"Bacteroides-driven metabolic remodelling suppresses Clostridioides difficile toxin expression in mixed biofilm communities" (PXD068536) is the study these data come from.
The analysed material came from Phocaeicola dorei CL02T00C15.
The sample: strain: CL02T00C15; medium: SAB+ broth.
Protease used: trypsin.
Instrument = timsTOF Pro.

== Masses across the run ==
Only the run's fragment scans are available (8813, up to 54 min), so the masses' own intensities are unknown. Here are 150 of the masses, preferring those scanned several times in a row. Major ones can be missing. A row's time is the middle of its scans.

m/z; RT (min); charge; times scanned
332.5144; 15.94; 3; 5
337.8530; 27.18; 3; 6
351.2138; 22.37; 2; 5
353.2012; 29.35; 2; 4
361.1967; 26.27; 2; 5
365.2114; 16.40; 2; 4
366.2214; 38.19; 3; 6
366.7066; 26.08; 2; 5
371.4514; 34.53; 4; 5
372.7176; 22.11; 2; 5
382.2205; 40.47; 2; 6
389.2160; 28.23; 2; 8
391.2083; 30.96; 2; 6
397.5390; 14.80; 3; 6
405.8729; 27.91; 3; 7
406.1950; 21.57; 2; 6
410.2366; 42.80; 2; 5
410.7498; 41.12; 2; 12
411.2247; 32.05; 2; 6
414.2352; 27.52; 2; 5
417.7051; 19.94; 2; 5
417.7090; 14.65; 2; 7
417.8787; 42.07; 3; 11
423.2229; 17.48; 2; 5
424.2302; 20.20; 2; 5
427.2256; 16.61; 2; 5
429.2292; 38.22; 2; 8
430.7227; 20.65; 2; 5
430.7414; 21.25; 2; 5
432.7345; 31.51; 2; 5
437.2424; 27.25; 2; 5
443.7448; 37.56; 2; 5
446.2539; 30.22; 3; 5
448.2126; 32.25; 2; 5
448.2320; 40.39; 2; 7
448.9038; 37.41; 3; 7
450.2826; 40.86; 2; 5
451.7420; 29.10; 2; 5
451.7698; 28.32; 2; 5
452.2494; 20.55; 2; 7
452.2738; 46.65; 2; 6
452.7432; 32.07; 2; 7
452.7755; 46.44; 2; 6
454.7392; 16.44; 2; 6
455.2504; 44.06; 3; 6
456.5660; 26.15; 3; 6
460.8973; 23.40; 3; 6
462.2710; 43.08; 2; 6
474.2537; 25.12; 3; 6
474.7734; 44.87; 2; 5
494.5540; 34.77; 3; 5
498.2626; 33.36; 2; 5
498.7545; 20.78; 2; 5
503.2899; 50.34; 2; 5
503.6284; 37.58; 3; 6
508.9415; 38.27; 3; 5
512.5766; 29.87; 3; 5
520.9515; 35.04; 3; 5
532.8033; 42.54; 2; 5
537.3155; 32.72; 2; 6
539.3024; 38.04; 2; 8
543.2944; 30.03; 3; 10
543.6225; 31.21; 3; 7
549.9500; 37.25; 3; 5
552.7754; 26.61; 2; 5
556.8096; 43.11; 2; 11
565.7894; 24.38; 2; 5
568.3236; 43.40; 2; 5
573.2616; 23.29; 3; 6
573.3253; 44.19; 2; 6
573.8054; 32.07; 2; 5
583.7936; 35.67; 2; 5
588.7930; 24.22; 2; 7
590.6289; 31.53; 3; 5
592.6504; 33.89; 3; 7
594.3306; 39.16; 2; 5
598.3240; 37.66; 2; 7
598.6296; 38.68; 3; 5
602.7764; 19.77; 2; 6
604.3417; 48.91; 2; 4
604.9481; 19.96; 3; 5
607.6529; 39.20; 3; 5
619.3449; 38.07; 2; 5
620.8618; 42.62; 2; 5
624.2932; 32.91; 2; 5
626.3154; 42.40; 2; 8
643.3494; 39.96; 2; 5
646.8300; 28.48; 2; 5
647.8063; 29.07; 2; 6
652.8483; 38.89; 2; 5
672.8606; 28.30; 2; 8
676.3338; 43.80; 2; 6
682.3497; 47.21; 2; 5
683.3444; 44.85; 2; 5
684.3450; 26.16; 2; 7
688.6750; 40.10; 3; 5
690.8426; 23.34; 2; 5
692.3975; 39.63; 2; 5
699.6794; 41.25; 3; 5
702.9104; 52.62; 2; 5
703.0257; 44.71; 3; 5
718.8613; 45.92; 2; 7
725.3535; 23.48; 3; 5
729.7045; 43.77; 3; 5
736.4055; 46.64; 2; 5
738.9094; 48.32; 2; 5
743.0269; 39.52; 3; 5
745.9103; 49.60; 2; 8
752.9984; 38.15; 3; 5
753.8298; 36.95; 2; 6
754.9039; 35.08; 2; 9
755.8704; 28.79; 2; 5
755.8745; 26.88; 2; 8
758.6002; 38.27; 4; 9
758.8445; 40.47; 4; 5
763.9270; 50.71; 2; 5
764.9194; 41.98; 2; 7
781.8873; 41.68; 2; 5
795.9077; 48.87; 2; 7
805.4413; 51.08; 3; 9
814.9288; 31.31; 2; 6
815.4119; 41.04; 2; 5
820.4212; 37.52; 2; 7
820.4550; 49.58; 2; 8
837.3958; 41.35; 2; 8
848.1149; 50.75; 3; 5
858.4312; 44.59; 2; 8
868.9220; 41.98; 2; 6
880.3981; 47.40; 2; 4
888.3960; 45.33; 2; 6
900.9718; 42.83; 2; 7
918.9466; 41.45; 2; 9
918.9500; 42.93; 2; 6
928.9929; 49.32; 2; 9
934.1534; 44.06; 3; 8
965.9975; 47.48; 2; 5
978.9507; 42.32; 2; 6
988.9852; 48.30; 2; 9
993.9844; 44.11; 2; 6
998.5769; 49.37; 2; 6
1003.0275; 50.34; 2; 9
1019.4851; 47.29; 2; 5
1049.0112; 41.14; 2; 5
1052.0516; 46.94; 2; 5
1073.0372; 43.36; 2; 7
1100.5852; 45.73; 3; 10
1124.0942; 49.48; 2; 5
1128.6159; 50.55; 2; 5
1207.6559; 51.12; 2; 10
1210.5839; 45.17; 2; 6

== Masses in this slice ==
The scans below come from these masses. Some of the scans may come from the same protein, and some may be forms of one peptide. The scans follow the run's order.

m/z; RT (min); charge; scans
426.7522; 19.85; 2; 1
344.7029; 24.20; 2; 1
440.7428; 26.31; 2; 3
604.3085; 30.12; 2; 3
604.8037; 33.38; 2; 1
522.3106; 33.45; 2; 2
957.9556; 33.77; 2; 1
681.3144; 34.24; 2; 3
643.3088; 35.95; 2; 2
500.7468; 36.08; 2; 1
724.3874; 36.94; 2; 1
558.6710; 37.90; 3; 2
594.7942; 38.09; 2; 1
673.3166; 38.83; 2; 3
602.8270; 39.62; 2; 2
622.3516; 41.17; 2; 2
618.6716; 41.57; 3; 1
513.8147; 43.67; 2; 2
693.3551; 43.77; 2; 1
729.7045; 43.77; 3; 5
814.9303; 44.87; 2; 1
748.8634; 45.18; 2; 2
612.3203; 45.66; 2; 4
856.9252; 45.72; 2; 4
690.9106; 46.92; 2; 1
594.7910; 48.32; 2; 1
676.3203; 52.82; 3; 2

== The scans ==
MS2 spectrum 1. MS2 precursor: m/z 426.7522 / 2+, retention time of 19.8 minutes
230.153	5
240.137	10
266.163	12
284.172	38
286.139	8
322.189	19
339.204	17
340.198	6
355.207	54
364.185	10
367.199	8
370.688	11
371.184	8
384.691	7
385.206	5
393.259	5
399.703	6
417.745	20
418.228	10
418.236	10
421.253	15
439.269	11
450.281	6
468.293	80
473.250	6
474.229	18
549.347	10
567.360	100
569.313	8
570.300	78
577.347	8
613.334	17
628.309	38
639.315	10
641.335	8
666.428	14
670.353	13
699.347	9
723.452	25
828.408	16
Peptide matches:
- EGVVIAHK	secure
Protein: Beta-lactamase (cfxA, A0A4R4GF13)
Assignments:
266.163 y_2-H2O+
284.172 y_2+
286.139 b_3+
322.189 int(IAH)
355.207 y_3+
367.199 b_4-H2O+
385.206 b_4+
417.745 prec-H2O++
418.236 prec-NH3++
421.253 int(VIAH)
450.281 y_4-H2O+
468.293 y_4+
567.360 y_5+
666.428 y_6+
723.452 y_7+

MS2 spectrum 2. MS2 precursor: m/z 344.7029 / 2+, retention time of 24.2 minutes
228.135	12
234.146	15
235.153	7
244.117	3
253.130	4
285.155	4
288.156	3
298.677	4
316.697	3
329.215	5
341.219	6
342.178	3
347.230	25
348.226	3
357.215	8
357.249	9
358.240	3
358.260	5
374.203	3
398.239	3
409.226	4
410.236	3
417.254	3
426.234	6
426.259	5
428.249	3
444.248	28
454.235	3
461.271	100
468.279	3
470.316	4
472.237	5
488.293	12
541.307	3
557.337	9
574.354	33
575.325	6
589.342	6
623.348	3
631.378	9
Peptide matches:
- GGLNLSK	secure
Protein: Membrane protein (CE91St7_17410, A0A076IZG6)
Assignments:
228.135 b_3+
234.146 y_2+
285.155 int(GLN)
329.215 y_3-H2O+
341.219 int(LNL)
342.178 b_4+
347.230 y_3+
398.239 int(GLNL)
428.249 int(LNLS)
444.248 y_4-NH3+
461.271 y_4+
557.337 y_5-NH3+
574.354 y_5+
631.378 y_6+

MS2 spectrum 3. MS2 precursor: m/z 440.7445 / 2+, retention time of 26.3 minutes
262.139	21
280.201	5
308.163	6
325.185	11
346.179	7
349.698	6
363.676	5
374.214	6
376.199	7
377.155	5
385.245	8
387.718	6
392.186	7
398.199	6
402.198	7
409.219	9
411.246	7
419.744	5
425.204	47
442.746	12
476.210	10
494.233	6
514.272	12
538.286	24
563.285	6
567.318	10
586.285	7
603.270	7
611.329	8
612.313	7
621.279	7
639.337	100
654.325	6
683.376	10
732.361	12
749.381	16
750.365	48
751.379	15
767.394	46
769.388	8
Peptide matches:
- LQTIYDK	secure
Protein: DUF4923 family protein (F2Y51_14485, A0A4Q5HNS5)
Assignments:
262.139 y_2+
325.185 b_3-H2O+
425.204 y_3+
538.286 y_4+
639.337 y_5+
749.381 y_6-H2O+
750.365 y_6-NH3+
767.394 y_6+

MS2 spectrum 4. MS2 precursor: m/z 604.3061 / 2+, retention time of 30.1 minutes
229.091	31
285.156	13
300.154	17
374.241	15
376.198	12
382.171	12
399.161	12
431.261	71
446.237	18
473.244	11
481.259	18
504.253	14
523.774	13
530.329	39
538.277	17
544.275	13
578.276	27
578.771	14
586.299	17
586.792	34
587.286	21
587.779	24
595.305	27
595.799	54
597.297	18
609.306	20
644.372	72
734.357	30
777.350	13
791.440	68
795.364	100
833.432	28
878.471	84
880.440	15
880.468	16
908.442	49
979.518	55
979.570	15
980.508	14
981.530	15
Peptide matches:
- NNTSFNVGAGVK	secure
Protein: Membrane protein (CE91St7_17410, A0A076IZG6)
Assignments:
229.091 b_2+
285.156 int(VGAG)
374.241 y_4+
399.161 b_4-H2O+
431.261 y_5+
481.259 y_10-H2O++
530.329 y_6+
538.277 y_11-H2O++
595.305 prec-H2O++
595.799 prec-NH3++
644.372 y_7+
777.350 b_7+
791.440 y_8+
878.471 y_9+
979.518 y_10+

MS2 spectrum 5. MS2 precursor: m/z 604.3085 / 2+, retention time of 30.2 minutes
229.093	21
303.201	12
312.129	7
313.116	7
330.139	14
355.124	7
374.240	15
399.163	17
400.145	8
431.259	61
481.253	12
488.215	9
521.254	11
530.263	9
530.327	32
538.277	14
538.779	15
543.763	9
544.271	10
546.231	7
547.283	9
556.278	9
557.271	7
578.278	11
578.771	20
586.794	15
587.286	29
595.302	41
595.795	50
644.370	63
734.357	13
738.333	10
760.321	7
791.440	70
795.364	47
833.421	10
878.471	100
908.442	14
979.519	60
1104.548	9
The same precursor as scan 4 and at about the same time. Shared peaks include scan 4's b_2+, y_4+, y_5+, y_6+, y_7+, y_8+, y_9+ and y_10+.
Peptide matches:
- NNTSFNVGAGVK	secure
Protein: Membrane protein (CE91St7_17410, A0A076IZG6)
Assignments:
229.093 b_2+
303.201 y_3+
312.129 b_3-H2O+
313.116 b_3-NH3+
330.139 b_3+
374.240 y_4+
399.163 b_4-H2O+
400.145 b_4-NH3+
431.259 y_5+
481.253 y_10-H2O++
530.327 y_6+
538.277 y_11-H2O++
538.779 y_11-H2O++ M+1
546.231 b_5-H2O+
547.283 y_11++
595.302 prec-H2O++
595.795 prec-NH3++
644.370 y_7+
760.321 b_7-NH3+
791.440 y_8+
878.471 y_9+
979.519 y_10+

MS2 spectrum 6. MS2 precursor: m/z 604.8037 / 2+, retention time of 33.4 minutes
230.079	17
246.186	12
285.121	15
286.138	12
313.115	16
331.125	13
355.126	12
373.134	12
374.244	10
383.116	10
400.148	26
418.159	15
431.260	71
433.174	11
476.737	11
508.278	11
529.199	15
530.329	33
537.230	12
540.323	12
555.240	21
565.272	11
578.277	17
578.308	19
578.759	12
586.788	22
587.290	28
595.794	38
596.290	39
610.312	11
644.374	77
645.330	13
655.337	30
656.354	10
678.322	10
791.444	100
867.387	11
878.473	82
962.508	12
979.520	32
Against scan 5, the neutral mass is about 0.99 Da heavier. The peaks in common include that scan's y_4+, y_5+, y_6+, y_7+, y_8+, y_9+ and y_10+. Moved by the same mass: scan 5's b_2+ to 230.079, b_3+ to 331.125.
Peptide matches:
- N[Deamidated]NTSFNVGAGVK	favoured
- NN[Deamidated]TSFNVGAGVK	outside chance
The site of the modification is ambiguous.
Protein: Membrane protein (CE91St7_17410, A0A076IZG6)
Assignments under the best match:
230.079 b_2+
313.115 b_3-H2O+
331.125 b_3+
374.244 y_4+
400.148 b_4-H2O+
418.159 b_4+
431.260 y_5+
530.329 y_6+
595.794 prec-H2O++
596.290 prec-NH3++
644.374 y_7+
791.444 y_8+
878.473 y_9+
962.508 y_10-NH3+
979.520 y_10+

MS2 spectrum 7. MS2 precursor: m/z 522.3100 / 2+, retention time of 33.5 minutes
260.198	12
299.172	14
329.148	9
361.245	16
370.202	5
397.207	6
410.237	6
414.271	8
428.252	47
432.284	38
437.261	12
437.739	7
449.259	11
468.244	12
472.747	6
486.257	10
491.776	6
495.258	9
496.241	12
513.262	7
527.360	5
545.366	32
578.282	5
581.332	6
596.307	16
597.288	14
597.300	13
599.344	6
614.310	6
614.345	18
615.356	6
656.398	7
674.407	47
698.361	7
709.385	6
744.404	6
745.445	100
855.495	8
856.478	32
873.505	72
Peptide matches:
- AVQAEIATLK	secure
Protein: Cell surface protein (F2Y61_22950, A0A5M5ZN80)
Assignments:
260.198 y_2+
299.172 b_3+
329.148 int(QAE)
361.245 y_3+
414.271 y_4-H2O+
428.252 y_8-H2O++
432.284 y_4+
437.261 y_8++
527.360 y_5-H2O+
545.366 y_5+
656.398 y_6-H2O+
674.407 y_6+
745.445 y_7+
855.495 y_8-H2O+
856.478 y_8-NH3+
873.505 y_8+

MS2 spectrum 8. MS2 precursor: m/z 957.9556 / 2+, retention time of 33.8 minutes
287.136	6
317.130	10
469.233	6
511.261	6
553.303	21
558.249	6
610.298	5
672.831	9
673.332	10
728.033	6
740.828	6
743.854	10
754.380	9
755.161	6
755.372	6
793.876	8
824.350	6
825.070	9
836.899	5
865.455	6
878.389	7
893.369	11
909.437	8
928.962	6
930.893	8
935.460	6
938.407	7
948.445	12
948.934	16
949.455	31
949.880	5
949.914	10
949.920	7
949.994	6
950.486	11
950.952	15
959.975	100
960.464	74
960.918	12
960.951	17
Peptide matches:
- MNTINNGEETVTVSYNK via the M+1 peak	uncertain
Protein: NigD-like C-terminal domain-containing protein (FSA04_04205, A0A5C6LE21), if the peptide is right
Assignments:
511.261 y_4+
948.445 prec-H2O++
948.934 prec-NH3++

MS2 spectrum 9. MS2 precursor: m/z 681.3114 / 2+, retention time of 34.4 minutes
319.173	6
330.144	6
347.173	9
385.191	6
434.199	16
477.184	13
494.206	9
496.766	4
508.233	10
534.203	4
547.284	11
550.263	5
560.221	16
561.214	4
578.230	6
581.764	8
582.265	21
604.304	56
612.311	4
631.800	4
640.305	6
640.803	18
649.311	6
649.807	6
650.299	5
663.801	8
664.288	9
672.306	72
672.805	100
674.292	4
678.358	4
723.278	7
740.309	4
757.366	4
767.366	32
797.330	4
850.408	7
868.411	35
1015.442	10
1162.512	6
Peptide matches:
- QAFM[Oxidation]TYGIDGSR	secure
Protein: PepSY domain-containing protein (E1J06_09385, A0AAX2R431)
Assignments:
319.173 y_3+
330.144 b_3-NH3+
347.173 b_3+
434.199 y_4+
477.184 b_4-NH3+
494.206 b_4+
508.233 y_9++
547.284 y_5+
578.230 b_5-NH3+
581.764 y_10++
604.304 y_6+
649.311 prec-CH4SO++
649.807 prec-CH4SO++ M+1
672.306 prec-H2O++
672.805 prec-NH3++
740.309 b_6-H2O+
767.366 y_7+
797.330 b_7-H2O+
850.408 y_8-H2O+
868.411 y_8+
1015.442 y_9+
1162.512 y_10+

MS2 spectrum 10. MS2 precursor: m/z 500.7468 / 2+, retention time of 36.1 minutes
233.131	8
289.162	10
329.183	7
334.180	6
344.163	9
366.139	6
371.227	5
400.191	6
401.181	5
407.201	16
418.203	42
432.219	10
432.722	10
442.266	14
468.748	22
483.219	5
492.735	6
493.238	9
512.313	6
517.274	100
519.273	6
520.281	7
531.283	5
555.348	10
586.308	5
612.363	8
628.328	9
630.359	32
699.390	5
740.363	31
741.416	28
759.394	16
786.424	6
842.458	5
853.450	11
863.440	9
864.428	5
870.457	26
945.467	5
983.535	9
Peptide matches:
- M[Oxidation]LGYLMEK	probable
Protein: Phosphoglycerate kinase (pgk, A0A076J553)
Assignments:
233.131 a_2+
407.201 y_3+
468.748 prec-CH4SO++
520.281 y_4+
740.363 y_6+
853.450 y_7+

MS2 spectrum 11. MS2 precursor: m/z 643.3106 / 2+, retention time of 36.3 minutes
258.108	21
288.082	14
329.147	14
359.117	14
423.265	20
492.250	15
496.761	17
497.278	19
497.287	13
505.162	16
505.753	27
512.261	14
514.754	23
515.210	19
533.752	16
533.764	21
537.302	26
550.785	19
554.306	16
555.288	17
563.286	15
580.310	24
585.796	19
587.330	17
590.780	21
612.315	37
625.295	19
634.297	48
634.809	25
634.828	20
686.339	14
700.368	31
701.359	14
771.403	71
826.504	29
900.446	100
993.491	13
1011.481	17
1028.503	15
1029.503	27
Peptide matches:
- DAAQEAYNLYK	secure
Protein: Glutaminase (glsA, A0A6L3IPT6)
Assignments:
258.108 b_3+
329.147 int(AQE)
423.265 y_3+
505.753 y_8-H2O++
514.754 y_8++
515.210 b_5+
537.302 y_4+
585.796 y_10++
634.297 prec-H2O++
700.368 y_5+
771.403 y_6+
900.446 y_7+
1011.481 y_8-NH3+
1028.503 y_8+

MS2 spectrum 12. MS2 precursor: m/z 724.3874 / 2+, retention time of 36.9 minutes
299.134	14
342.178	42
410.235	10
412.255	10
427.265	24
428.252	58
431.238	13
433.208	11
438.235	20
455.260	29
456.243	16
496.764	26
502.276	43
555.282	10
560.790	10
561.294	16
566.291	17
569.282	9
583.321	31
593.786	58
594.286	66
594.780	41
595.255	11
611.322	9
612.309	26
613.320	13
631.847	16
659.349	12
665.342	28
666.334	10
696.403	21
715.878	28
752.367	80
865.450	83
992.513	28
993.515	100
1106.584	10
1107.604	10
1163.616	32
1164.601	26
Peptide matches:
- ANVGIQLSYAQQR	secure
Protein: DUF4136 domain-containing protein (FSA04_00535, A0A5C6K2T9)
Assignments:
342.178 b_4+
412.255 int(GIQL)
427.265 a_5+
431.238 y_3+
438.235 b_5-NH3+
455.260 b_5+
502.276 y_4+
566.291 b_6-NH3+
583.321 b_6+
631.847 y_11++
665.342 y_5+
696.403 b_7+
715.878 prec-NH3++
752.367 y_6+
865.450 y_7+
993.515 y_8+
1106.584 y_9+
1163.616 y_10+

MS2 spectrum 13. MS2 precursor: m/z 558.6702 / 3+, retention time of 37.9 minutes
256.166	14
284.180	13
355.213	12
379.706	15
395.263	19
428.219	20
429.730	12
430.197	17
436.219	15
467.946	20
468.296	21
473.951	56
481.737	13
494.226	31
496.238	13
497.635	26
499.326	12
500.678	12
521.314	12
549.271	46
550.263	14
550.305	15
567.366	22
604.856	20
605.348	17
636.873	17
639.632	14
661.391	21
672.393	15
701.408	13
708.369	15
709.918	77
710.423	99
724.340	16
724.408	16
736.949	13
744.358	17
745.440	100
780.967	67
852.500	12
Relative to scan 1, this peptide measures about 821.50 Da heavier. The peaks in common include that scan's y_3+, y_4+ and y_5+.
Peptide matches:
- IAAPLLDKEGVVIAHK	secure
Protein: Beta-lactamase (cfxA, A0A4R4GF13)
Assignments:
256.166 b_3+
284.180 y_5++
355.213 y_3+
430.197 int(DKEG)
468.296 y_4+
567.366 y_5+
604.856 y_11++
661.391 y_12++
701.408 y_13-NH3++
709.918 y_13++
710.423 y_13++ M+1
745.440 y_14++
780.967 y_15++
852.500 y_8+

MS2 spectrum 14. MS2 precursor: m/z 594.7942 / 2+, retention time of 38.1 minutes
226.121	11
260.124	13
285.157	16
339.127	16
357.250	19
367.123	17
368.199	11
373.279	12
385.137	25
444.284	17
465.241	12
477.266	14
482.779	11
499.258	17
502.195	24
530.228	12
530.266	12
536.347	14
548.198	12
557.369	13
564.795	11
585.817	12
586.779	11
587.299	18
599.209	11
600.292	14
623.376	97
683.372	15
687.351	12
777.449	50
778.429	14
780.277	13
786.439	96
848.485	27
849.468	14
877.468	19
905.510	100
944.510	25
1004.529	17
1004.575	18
Peptide matches:
- EDGTYSYILK	secure
Protein: DUF4923 family protein (F2Y51_14485, A0A4Q5HNS5)
Assignments:
373.279 y_3+
385.137 b_4-H2O+
477.266 int(SYIL)
530.266 y_9++
536.347 y_4+
548.198 b_5-H2O+
623.376 y_5+
786.439 y_6+
944.510 y_8+

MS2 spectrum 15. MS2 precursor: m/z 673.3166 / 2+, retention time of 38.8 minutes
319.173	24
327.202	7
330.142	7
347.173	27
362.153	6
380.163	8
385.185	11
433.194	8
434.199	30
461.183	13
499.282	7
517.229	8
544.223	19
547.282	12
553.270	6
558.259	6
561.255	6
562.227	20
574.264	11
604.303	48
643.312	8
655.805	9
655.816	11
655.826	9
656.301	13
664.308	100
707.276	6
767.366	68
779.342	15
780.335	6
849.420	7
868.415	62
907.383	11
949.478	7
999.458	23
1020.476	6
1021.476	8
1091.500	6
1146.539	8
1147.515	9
Compared with scan 9, the neutral mass is about 15.99 Da lighter. The peaks in common include that scan's b_3+, y_3+, y_4+, y_5+, y_6+, y_7+ and y_8+. Moved by the same mass: that scan's y_9+ to 999.458, y_10+ to 1146.539.
Peptide matches:
- QAFMTYGIDGSR	secure
Protein: PepSY domain-containing protein (E1J06_09385, A0AAX2R431)
Assignments:
319.173 y_3+
330.142 b_3-NH3+
347.173 b_3+
362.153 int(FMT-H2O)
380.163 int(FMT)
434.199 y_4+
461.183 b_4-NH3+
547.282 y_5+
561.255 b_5-H2O+
562.227 b_5-NH3+
604.303 y_6+
664.308 prec-H2O++
767.366 y_7+
868.415 y_8+
999.458 y_9+
1146.539 y_10+

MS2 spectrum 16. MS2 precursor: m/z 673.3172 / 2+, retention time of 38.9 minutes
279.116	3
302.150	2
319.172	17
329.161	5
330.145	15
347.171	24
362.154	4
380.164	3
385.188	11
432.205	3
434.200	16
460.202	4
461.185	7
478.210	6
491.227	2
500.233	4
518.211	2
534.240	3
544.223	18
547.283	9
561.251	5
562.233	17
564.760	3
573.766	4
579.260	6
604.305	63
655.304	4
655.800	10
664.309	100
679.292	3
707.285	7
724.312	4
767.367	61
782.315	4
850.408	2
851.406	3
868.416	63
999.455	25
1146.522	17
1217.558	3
The same precursor as scan 15 and at about the same time. The peaks in common include scan 15's y_3+, y_4+, y_5+, y_6+, y_7+, y_8+, y_9+ and y_10+.
Peptide matches:
- QAFMTYGIDGSR	secure
Protein: PepSY domain-containing protein (E1J06_09385, A0AAX2R431)
Assignments:
279.116 int(FM)
319.172 y_3+
329.161 b_3-H2O+
330.145 b_3-NH3+
347.171 b_3+
362.154 int(FMT-H2O)
380.164 int(FMT)
434.200 y_4+
460.202 b_4-H2O+
461.185 b_4-NH3+
478.210 b_4+
491.227 y_9-H2O++
500.233 y_9++
547.283 y_5+
561.251 b_5-H2O+
562.233 b_5-NH3+
564.760 y_10-H2O++
573.766 y_10++
579.260 b_5+
604.305 y_6+
664.309 prec-H2O++
724.312 b_6-H2O+
767.367 y_7+
782.315 b_7-NH3+
850.408 y_8-H2O+
868.416 y_8+
999.455 y_9+
1146.522 y_10+
1217.558 y_11+

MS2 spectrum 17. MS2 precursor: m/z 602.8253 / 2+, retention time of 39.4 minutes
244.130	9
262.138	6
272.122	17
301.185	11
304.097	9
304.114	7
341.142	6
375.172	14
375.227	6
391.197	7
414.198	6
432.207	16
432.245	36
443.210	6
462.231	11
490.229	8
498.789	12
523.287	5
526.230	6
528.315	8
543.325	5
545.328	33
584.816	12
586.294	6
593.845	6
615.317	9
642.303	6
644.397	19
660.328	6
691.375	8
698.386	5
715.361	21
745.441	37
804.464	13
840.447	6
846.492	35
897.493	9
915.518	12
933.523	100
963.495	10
Peptide matches:
- N[Deamidated]GVSTTVIGLDK	secure
Protein: Cell surface protein (F2Y61_22950, A0A5M5ZN80)
Assignments:
244.130 a_3+
262.138 y_2+
272.122 b_3+
341.142 b_4-H2O+
375.227 y_3+
432.245 y_4+
545.328 y_5+
642.303 b_7-H2O+
644.397 y_6+
660.328 b_7+
745.441 y_7+
846.492 y_8+
915.518 y_9-H2O+
933.523 y_9+

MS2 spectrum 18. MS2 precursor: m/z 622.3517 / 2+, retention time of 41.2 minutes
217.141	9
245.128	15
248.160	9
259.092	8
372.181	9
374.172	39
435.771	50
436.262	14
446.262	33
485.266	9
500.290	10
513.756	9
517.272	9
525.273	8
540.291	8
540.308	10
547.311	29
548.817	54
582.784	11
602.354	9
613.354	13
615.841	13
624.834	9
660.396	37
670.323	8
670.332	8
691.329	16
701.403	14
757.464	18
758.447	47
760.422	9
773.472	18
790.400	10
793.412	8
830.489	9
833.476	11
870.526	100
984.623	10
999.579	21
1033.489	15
Peptide matches:
- FPEPIITPTTK	secure
Protein: Phosphoribosylaminoimidazole-succinocarboxamide synthase (purC, A0A5C6LIW6)
Assignments:
245.128 b_2+
248.160 y_2+
374.172 b_3+
435.771 y_8++
446.262 y_4+
500.290 y_9++
540.308 y_10-NH3++
547.311 y_5+
548.817 y_10++
613.354 prec-H2O++
660.396 y_6+
773.472 y_7+
870.526 y_8+
999.579 y_9+

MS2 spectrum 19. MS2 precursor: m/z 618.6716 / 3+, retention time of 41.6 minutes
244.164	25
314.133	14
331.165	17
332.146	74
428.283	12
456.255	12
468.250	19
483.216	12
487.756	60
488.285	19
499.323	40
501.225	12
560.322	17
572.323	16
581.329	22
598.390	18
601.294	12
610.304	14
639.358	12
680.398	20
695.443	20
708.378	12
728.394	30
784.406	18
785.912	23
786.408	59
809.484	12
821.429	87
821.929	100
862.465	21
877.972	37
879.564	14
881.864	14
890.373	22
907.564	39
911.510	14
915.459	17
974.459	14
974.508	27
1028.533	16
Peptide matches:
- VLADGGSLIIMSHMGKPK	secure
Protein: Phosphoglycerate kinase (pgk, A0A076J553)
Assignments:
244.164 y_2+
560.322 y_5+
728.394 y_14++
784.406 y_7+
785.912 y_15++
821.429 y_16++
821.929 y_16++ M+1
877.972 y_17++
915.459 y_8+
1028.533 y_9+

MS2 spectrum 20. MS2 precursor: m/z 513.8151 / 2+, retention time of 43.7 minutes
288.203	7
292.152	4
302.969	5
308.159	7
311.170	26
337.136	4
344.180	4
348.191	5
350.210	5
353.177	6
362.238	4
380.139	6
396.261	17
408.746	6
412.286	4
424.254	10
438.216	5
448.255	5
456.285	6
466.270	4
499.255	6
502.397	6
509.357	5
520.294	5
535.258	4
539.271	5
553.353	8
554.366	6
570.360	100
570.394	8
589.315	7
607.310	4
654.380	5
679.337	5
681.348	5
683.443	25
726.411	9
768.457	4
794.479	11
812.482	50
Peptide matches:
- TIEIPVNLK	probable
Protein: Membrane protein (CE91St7_17410, A0A076IZG6)
Assignments:
311.170 int(PVN)
344.180 b_3+
424.254 int(IPVN)
456.285 y_4-NH3+
570.360 y_5+
683.443 y_6+
794.479 y_7-H2O+
812.482 y_7+

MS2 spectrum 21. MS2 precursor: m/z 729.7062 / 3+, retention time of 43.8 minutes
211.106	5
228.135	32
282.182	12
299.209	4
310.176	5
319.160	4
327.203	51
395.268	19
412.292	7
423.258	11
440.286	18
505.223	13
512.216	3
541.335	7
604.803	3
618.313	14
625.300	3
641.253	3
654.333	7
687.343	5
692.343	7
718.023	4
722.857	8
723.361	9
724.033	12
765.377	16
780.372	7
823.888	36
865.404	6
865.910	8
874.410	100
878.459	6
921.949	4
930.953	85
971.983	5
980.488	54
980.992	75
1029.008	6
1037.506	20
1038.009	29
Peptide matches:
- INVLTSDAHEQTLFLGEDGK	secure
Protein: PepSY domain-containing protein (E1J06_09385, A0AAX2R431)
Assignments:
211.106 b_2-NH3+
228.135 b_2+
299.209 a_3+
310.176 b_3-NH3+
319.160 y_3+
327.203 b_3+
412.292 a_4+
423.258 b_4-NH3+
440.286 b_4+
505.223 y_5+
541.335 b_5+
604.803 b_11++
618.313 y_6+
687.343 y_12++
722.857 y_13++
723.361 y_13++ M+1
724.033 prec-NH3+++
765.377 y_7+
780.372 y_14++
823.888 y_15++
865.404 y_16-H2O++
865.910 y_16-H2O++ M+1
874.410 y_16++
878.459 y_8+
921.949 y_17-H2O++
930.953 y_17++
971.983 y_18-NH3++
980.488 y_18++
980.992 y_18++ M+1
1037.506 y_19++
1038.009 y_19++ M+1

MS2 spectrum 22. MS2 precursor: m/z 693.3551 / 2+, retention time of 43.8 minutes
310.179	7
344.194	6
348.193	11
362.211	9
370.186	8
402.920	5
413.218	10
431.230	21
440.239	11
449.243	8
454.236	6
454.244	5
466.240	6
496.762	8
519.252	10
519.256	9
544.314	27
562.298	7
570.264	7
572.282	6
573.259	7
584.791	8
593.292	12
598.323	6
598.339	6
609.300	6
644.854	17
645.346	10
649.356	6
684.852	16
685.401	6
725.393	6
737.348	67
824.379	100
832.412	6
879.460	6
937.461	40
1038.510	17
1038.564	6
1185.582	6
Peptide matches:
- SLFTISPADGSYK	secure
Protein: ATP synthase subunit E (CE91St7_38630, A0AA37NJ24)
Assignments:
310.179 y_2+
348.193 b_3+
362.211 int(LFT)
431.230 b_4-H2O+
449.243 b_4+
454.236 y_4+
544.314 b_5-H2O+
593.292 y_11++
649.356 b_6+
737.348 y_7+
824.379 y_8+
937.461 y_9+
1038.510 y_10+
1185.582 y_11+

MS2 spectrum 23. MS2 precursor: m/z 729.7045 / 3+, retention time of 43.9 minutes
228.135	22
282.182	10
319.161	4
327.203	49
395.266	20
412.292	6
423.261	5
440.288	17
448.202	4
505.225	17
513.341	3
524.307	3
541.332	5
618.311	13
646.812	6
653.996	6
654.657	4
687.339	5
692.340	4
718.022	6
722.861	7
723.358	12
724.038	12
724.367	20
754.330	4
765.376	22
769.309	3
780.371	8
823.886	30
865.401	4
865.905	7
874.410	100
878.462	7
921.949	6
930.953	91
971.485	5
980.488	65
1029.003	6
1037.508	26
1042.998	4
The same precursor as scan 21 and at about the same time. Recurring here: scan 21's y_12++, y_13++, y_14++, y_15++, y_16++, y_17++, y_18++ and y_19++.
Peptide matches:
- INVLTSDAHEQTLFLGEDGK	secure
Protein: PepSY domain-containing protein (E1J06_09385, A0AAX2R431)
Assignments:
228.135 b_2+
319.161 y_3+
327.203 b_3+
412.292 a_4+
423.261 b_4-NH3+
440.288 b_4+
448.202 y_4+
505.225 y_5+
513.341 a_5+
524.307 b_5-NH3+
541.332 b_5+
618.311 y_6+
646.812 b_12-NH3++
653.996 y_18+++
687.339 y_12++
722.861 y_13++
723.358 y_13++ M+1
765.376 y_7+
780.371 y_14++
823.886 y_15++
865.401 y_16-H2O++
865.905 y_16-NH3++
874.410 y_16++
878.462 y_8+
921.949 y_17-H2O++
930.953 y_17++
971.485 y_18-H2O++
980.488 y_18++
1029.003 y_19-NH3++
1037.508 y_19++

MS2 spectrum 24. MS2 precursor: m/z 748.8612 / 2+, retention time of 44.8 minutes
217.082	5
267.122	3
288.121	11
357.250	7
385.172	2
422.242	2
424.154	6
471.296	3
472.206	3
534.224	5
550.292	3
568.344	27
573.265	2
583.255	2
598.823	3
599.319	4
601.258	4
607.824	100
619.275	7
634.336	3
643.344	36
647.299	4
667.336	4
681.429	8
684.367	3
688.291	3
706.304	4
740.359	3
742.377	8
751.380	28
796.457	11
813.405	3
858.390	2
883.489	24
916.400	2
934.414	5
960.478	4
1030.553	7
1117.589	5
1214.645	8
Peptide matches:
- YMELFEHITGEK	probable
Protein: Phosphoribosylaminoimidazole-succinocarboxamide synthase (purC, A0A5C6LIW6)
Assignments:
424.154 b_3+
684.367 y_6+
813.405 y_7+
960.478 y_8+

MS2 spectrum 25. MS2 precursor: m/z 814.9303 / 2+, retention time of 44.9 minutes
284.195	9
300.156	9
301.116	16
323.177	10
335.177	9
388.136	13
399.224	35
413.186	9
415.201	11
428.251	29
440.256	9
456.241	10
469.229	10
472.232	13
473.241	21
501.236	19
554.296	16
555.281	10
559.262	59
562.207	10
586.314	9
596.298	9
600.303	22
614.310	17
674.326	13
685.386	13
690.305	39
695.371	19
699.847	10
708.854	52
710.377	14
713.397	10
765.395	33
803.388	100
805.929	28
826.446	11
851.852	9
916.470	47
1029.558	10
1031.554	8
Against scan 19, the neutral mass is about 225.15 Da lighter. Moved by the same mass, divided by the ion's charge: scan 19's y_5+ to 335.177 (y_3+ here), y_7+ to 559.262 (y_5+ here), y_8+ to 690.305 (y_6+ here), y_9+ to 803.388 (y_7+ here), y_16++ to 708.854 (y_14++ here).
Peptide matches:
- VLADGGSLIIMSHMGK	secure
Protein: Phosphoglycerate kinase (pgk, A0A076J553)
Assignments:
284.195 b_3+
300.156 int(LAD)
301.116 int(ADGG)
335.177 y_3+
399.224 b_4+
428.251 a_5+
456.241 b_5+
472.232 y_4+
559.262 y_5+
600.303 b_7+
690.305 y_6+
695.371 b_8-H2O+
699.847 y_14-H2O++
708.854 y_14++
765.395 y_15++
803.388 y_7+
805.929 prec-H2O++
916.470 y_8+
1029.558 y_9+

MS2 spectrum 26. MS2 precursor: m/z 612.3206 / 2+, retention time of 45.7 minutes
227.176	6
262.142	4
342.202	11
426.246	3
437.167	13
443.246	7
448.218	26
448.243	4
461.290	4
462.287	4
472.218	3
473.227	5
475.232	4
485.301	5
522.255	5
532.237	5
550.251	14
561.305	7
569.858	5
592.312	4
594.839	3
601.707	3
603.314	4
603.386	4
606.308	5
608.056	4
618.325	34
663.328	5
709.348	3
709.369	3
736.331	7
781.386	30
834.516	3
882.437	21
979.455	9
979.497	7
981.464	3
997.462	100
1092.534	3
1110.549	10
Peptide matches: unassigned

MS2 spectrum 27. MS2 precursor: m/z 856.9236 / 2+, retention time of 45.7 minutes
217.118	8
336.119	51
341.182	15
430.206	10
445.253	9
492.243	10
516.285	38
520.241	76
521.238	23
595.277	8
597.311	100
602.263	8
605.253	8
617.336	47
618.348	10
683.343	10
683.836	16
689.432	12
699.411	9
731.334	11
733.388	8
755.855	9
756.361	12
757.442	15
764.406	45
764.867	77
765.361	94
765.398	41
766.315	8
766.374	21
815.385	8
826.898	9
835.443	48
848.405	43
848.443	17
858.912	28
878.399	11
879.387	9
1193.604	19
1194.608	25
Peptide matches:
- AIYGDPNFAFTAGNVR	secure
Protein: Metallophosphoesterase (QNN11_11210, A0AA95KVL4)
Assignments:
336.119 int(YGD)
430.206 int(PNFA)
445.253 y_4+
492.243 a_5+
516.285 y_5+
520.241 b_5+
597.311 y_11++
617.336 y_6+
683.343 y_13++
731.334 b_7+
755.855 y_14-H2O++
756.361 y_14-NH3++
764.406 y_7+
764.867 y_14++
835.443 y_8+
848.405 prec-NH3++
878.399 b_8+
1193.604 y_11+
1194.608 y_11+ M+1

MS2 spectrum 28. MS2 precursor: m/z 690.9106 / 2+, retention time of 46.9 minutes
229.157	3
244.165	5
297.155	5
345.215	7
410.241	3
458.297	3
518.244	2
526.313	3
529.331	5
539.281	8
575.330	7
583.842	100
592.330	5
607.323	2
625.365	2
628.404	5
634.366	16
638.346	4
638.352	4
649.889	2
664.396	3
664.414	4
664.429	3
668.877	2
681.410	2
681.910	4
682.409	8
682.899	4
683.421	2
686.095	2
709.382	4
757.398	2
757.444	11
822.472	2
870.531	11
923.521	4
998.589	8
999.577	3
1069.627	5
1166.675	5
Peptide matches:
- ITPAQLEVAITPK	secure
Protein: Aminotransferase (E1I98_19465, A0A0K2HDS4)
Assignments:
244.165 y_2+
297.155 int(PAQ)
345.215 y_3+
410.241 int(PAQL)
458.297 y_4+
526.313 y_10-H2O++
529.331 y_5+
539.281 int(PAQLE)
575.330 y_11-NH3++
583.842 y_11++
625.365 y_12-H2O++
628.404 y_6+
634.366 y_12++
638.352 int(PAQLEV)
681.910 prec-H2O++
757.444 y_7+
870.531 y_8+
923.521 b_9+
998.589 y_9+
1069.627 y_10+
1166.675 y_11+

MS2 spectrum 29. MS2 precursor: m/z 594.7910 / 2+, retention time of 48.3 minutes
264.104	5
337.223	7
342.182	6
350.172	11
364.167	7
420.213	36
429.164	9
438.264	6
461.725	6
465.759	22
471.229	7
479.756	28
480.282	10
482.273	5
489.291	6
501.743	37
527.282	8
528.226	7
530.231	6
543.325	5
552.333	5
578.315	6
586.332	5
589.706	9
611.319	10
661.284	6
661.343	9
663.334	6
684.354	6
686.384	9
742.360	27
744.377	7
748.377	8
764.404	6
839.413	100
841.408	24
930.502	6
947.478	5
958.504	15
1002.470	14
Peptide matches:
- SVYPMMSVFK	secure
Protein: Beta-lactamase (cfxA, A0A4R4GF13)
Assignments:
350.172 b_3+
420.213 y_7++
480.282 y_4+
501.743 y_8++
611.319 y_5+
742.360 y_6+
839.413 y_7+
1002.470 y_8+

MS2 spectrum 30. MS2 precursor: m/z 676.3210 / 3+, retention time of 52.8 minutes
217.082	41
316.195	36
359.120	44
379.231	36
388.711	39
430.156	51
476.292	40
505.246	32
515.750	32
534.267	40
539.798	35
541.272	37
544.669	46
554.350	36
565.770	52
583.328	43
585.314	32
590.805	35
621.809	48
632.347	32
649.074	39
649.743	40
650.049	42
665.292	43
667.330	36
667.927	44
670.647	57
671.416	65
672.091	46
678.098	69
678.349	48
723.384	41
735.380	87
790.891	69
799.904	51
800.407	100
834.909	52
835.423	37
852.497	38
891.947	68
Peptide matches:
- DENAQNIISAVAHEMEQK	probable
Protein: DUF4136 domain-containing protein (FSA04_00535, A0A5C6K2T9)
Assignments:
217.082 a_2+
359.120 b_3+
430.156 b_4+
621.809 y_11++
670.647 prec-NH3+++
678.349 y_12++
735.380 y_13++
790.891 y_14-NH3++
834.909 y_15++
891.947 y_16++

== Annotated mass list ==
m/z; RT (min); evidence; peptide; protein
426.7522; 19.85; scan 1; EGVVIAHK; cfxA
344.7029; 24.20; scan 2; GGLNLSK; Membrane protein (A0A076IZG6)
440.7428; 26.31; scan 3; LQTIYDK; DUF4923 family protein (A0A4Q5HNS5)
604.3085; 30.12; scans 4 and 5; NNTSFNVGAGVK; Membrane protein (A0A076IZG6)
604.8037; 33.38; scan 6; N[Deamidated]NTSFNVGAGVK (site uncertain); Membrane protein (A0A076IZG6)
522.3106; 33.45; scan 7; AVQAEIATLK; Cell surface protein (A0A5M5ZN80)
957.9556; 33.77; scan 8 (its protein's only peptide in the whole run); MNTINNGEETVTVSYNK via the M+1 peak (uncertain); NigD-like C-terminal domain-containing protein (A0A5C6LE21), if the peptide is right (rests on one peptide)
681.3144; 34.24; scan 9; QAFM[Oxidation]TYGIDGSR; PepSY domain-containing protein (A0AAX2R431)
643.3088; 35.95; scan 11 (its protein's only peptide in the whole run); DAAQEAYNLYK; glsA (rests on one peptide)
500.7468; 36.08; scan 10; M[Oxidation]LGYLMEK; pgk
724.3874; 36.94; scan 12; ANVGIQLSYAQQR; DUF4136 domain-containing protein (A0A5C6K2T9)
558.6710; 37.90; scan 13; IAAPLLDKEGVVIAHK; cfxA
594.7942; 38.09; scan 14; EDGTYSYILK; DUF4923 family protein (A0A4Q5HNS5)
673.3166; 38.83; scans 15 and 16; QAFMTYGIDGSR; PepSY domain-containing protein (A0AAX2R431)
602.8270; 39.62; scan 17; N[Deamidated]GVSTTVIGLDK; Cell surface protein (A0A5M5ZN80)
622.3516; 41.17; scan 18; FPEPIITPTTK; purC
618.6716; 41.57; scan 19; VLADGGSLIIMSHMGKPK; pgk
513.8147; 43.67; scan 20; TIEIPVNLK; Membrane protein (A0A076IZG6)
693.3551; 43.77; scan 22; SLFTISPADGSYK; ATP synthase subunit E (A0AA37NJ24)
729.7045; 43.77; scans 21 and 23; INVLTSDAHEQTLFLGEDGK; PepSY domain-containing protein (A0AAX2R431)
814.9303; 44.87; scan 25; VLADGGSLIIMSHMGK; pgk
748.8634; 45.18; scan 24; YMELFEHITGEK; purC
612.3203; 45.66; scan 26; unassigned; -
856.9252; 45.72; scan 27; AIYGDPNFAFTAGNVR; Metallophosphoesterase (A0AA95KVL4)
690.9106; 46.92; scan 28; ITPAQLEVAITPK; Aminotransferase (A0A0K2HDS4)
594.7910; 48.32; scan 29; SVYPMMSVFK; cfxA
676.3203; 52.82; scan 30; DENAQNIISAVAHEMEQK; DUF4136 domain-containing protein (A0A5C6K2T9)

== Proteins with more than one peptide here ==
- Scans 1, 13 and 29: 3 peptides of Beta-lactamase (cfxA, A0A4R4GF13). These scans cover residues 77-86 and 239-254 of its 321 residues.
- Scans 2, 4, 5, 6 and 20: 3 peptides of Membrane protein (CE91St7_17410, A0A076IZG6). These scans cover residues 30-36, 93-101 and 138-149 of its 202 residues.
- Scans 3 and 14: 2 peptides of DUF4923 family protein (F2Y51_14485, A0A4Q5HNS5). These scans cover residues 85-91 and 103-112 of its 198 residues.
- Scans 7 and 17: 2 peptides of Cell surface protein (F2Y61_22950, A0A5M5ZN80). These scans cover residues 108-117 and 357-368 of its 893 residues.
- Scans 9, 15, 16, 21 and 23: 2 peptides of PepSY domain-containing protein (E1J06_09385, A0AAX2R431). These scans cover residues 67-78 and 82-101 of its 104 residues.
- Scans 10, 19 and 25: 3 peptides of Phosphoglycerate kinase (pgk, A0A076J553). These scans cover residues 46-63 and 187-194 of its 417 residues.
- Scans 12 and 30: 2 peptides of DUF4136 domain-containing protein (FSA04_00535, A0A5C6K2T9). These scans cover residues 69-86 and 97-109 of its 210 residues.
- Scans 18 and 24: 2 peptides of Phosphoribosylaminoimidazole-succinocarboxamide synthase (purC, A0A5C6LIW6). These scans cover residues 136-146 and 281-292 of its 314 residues.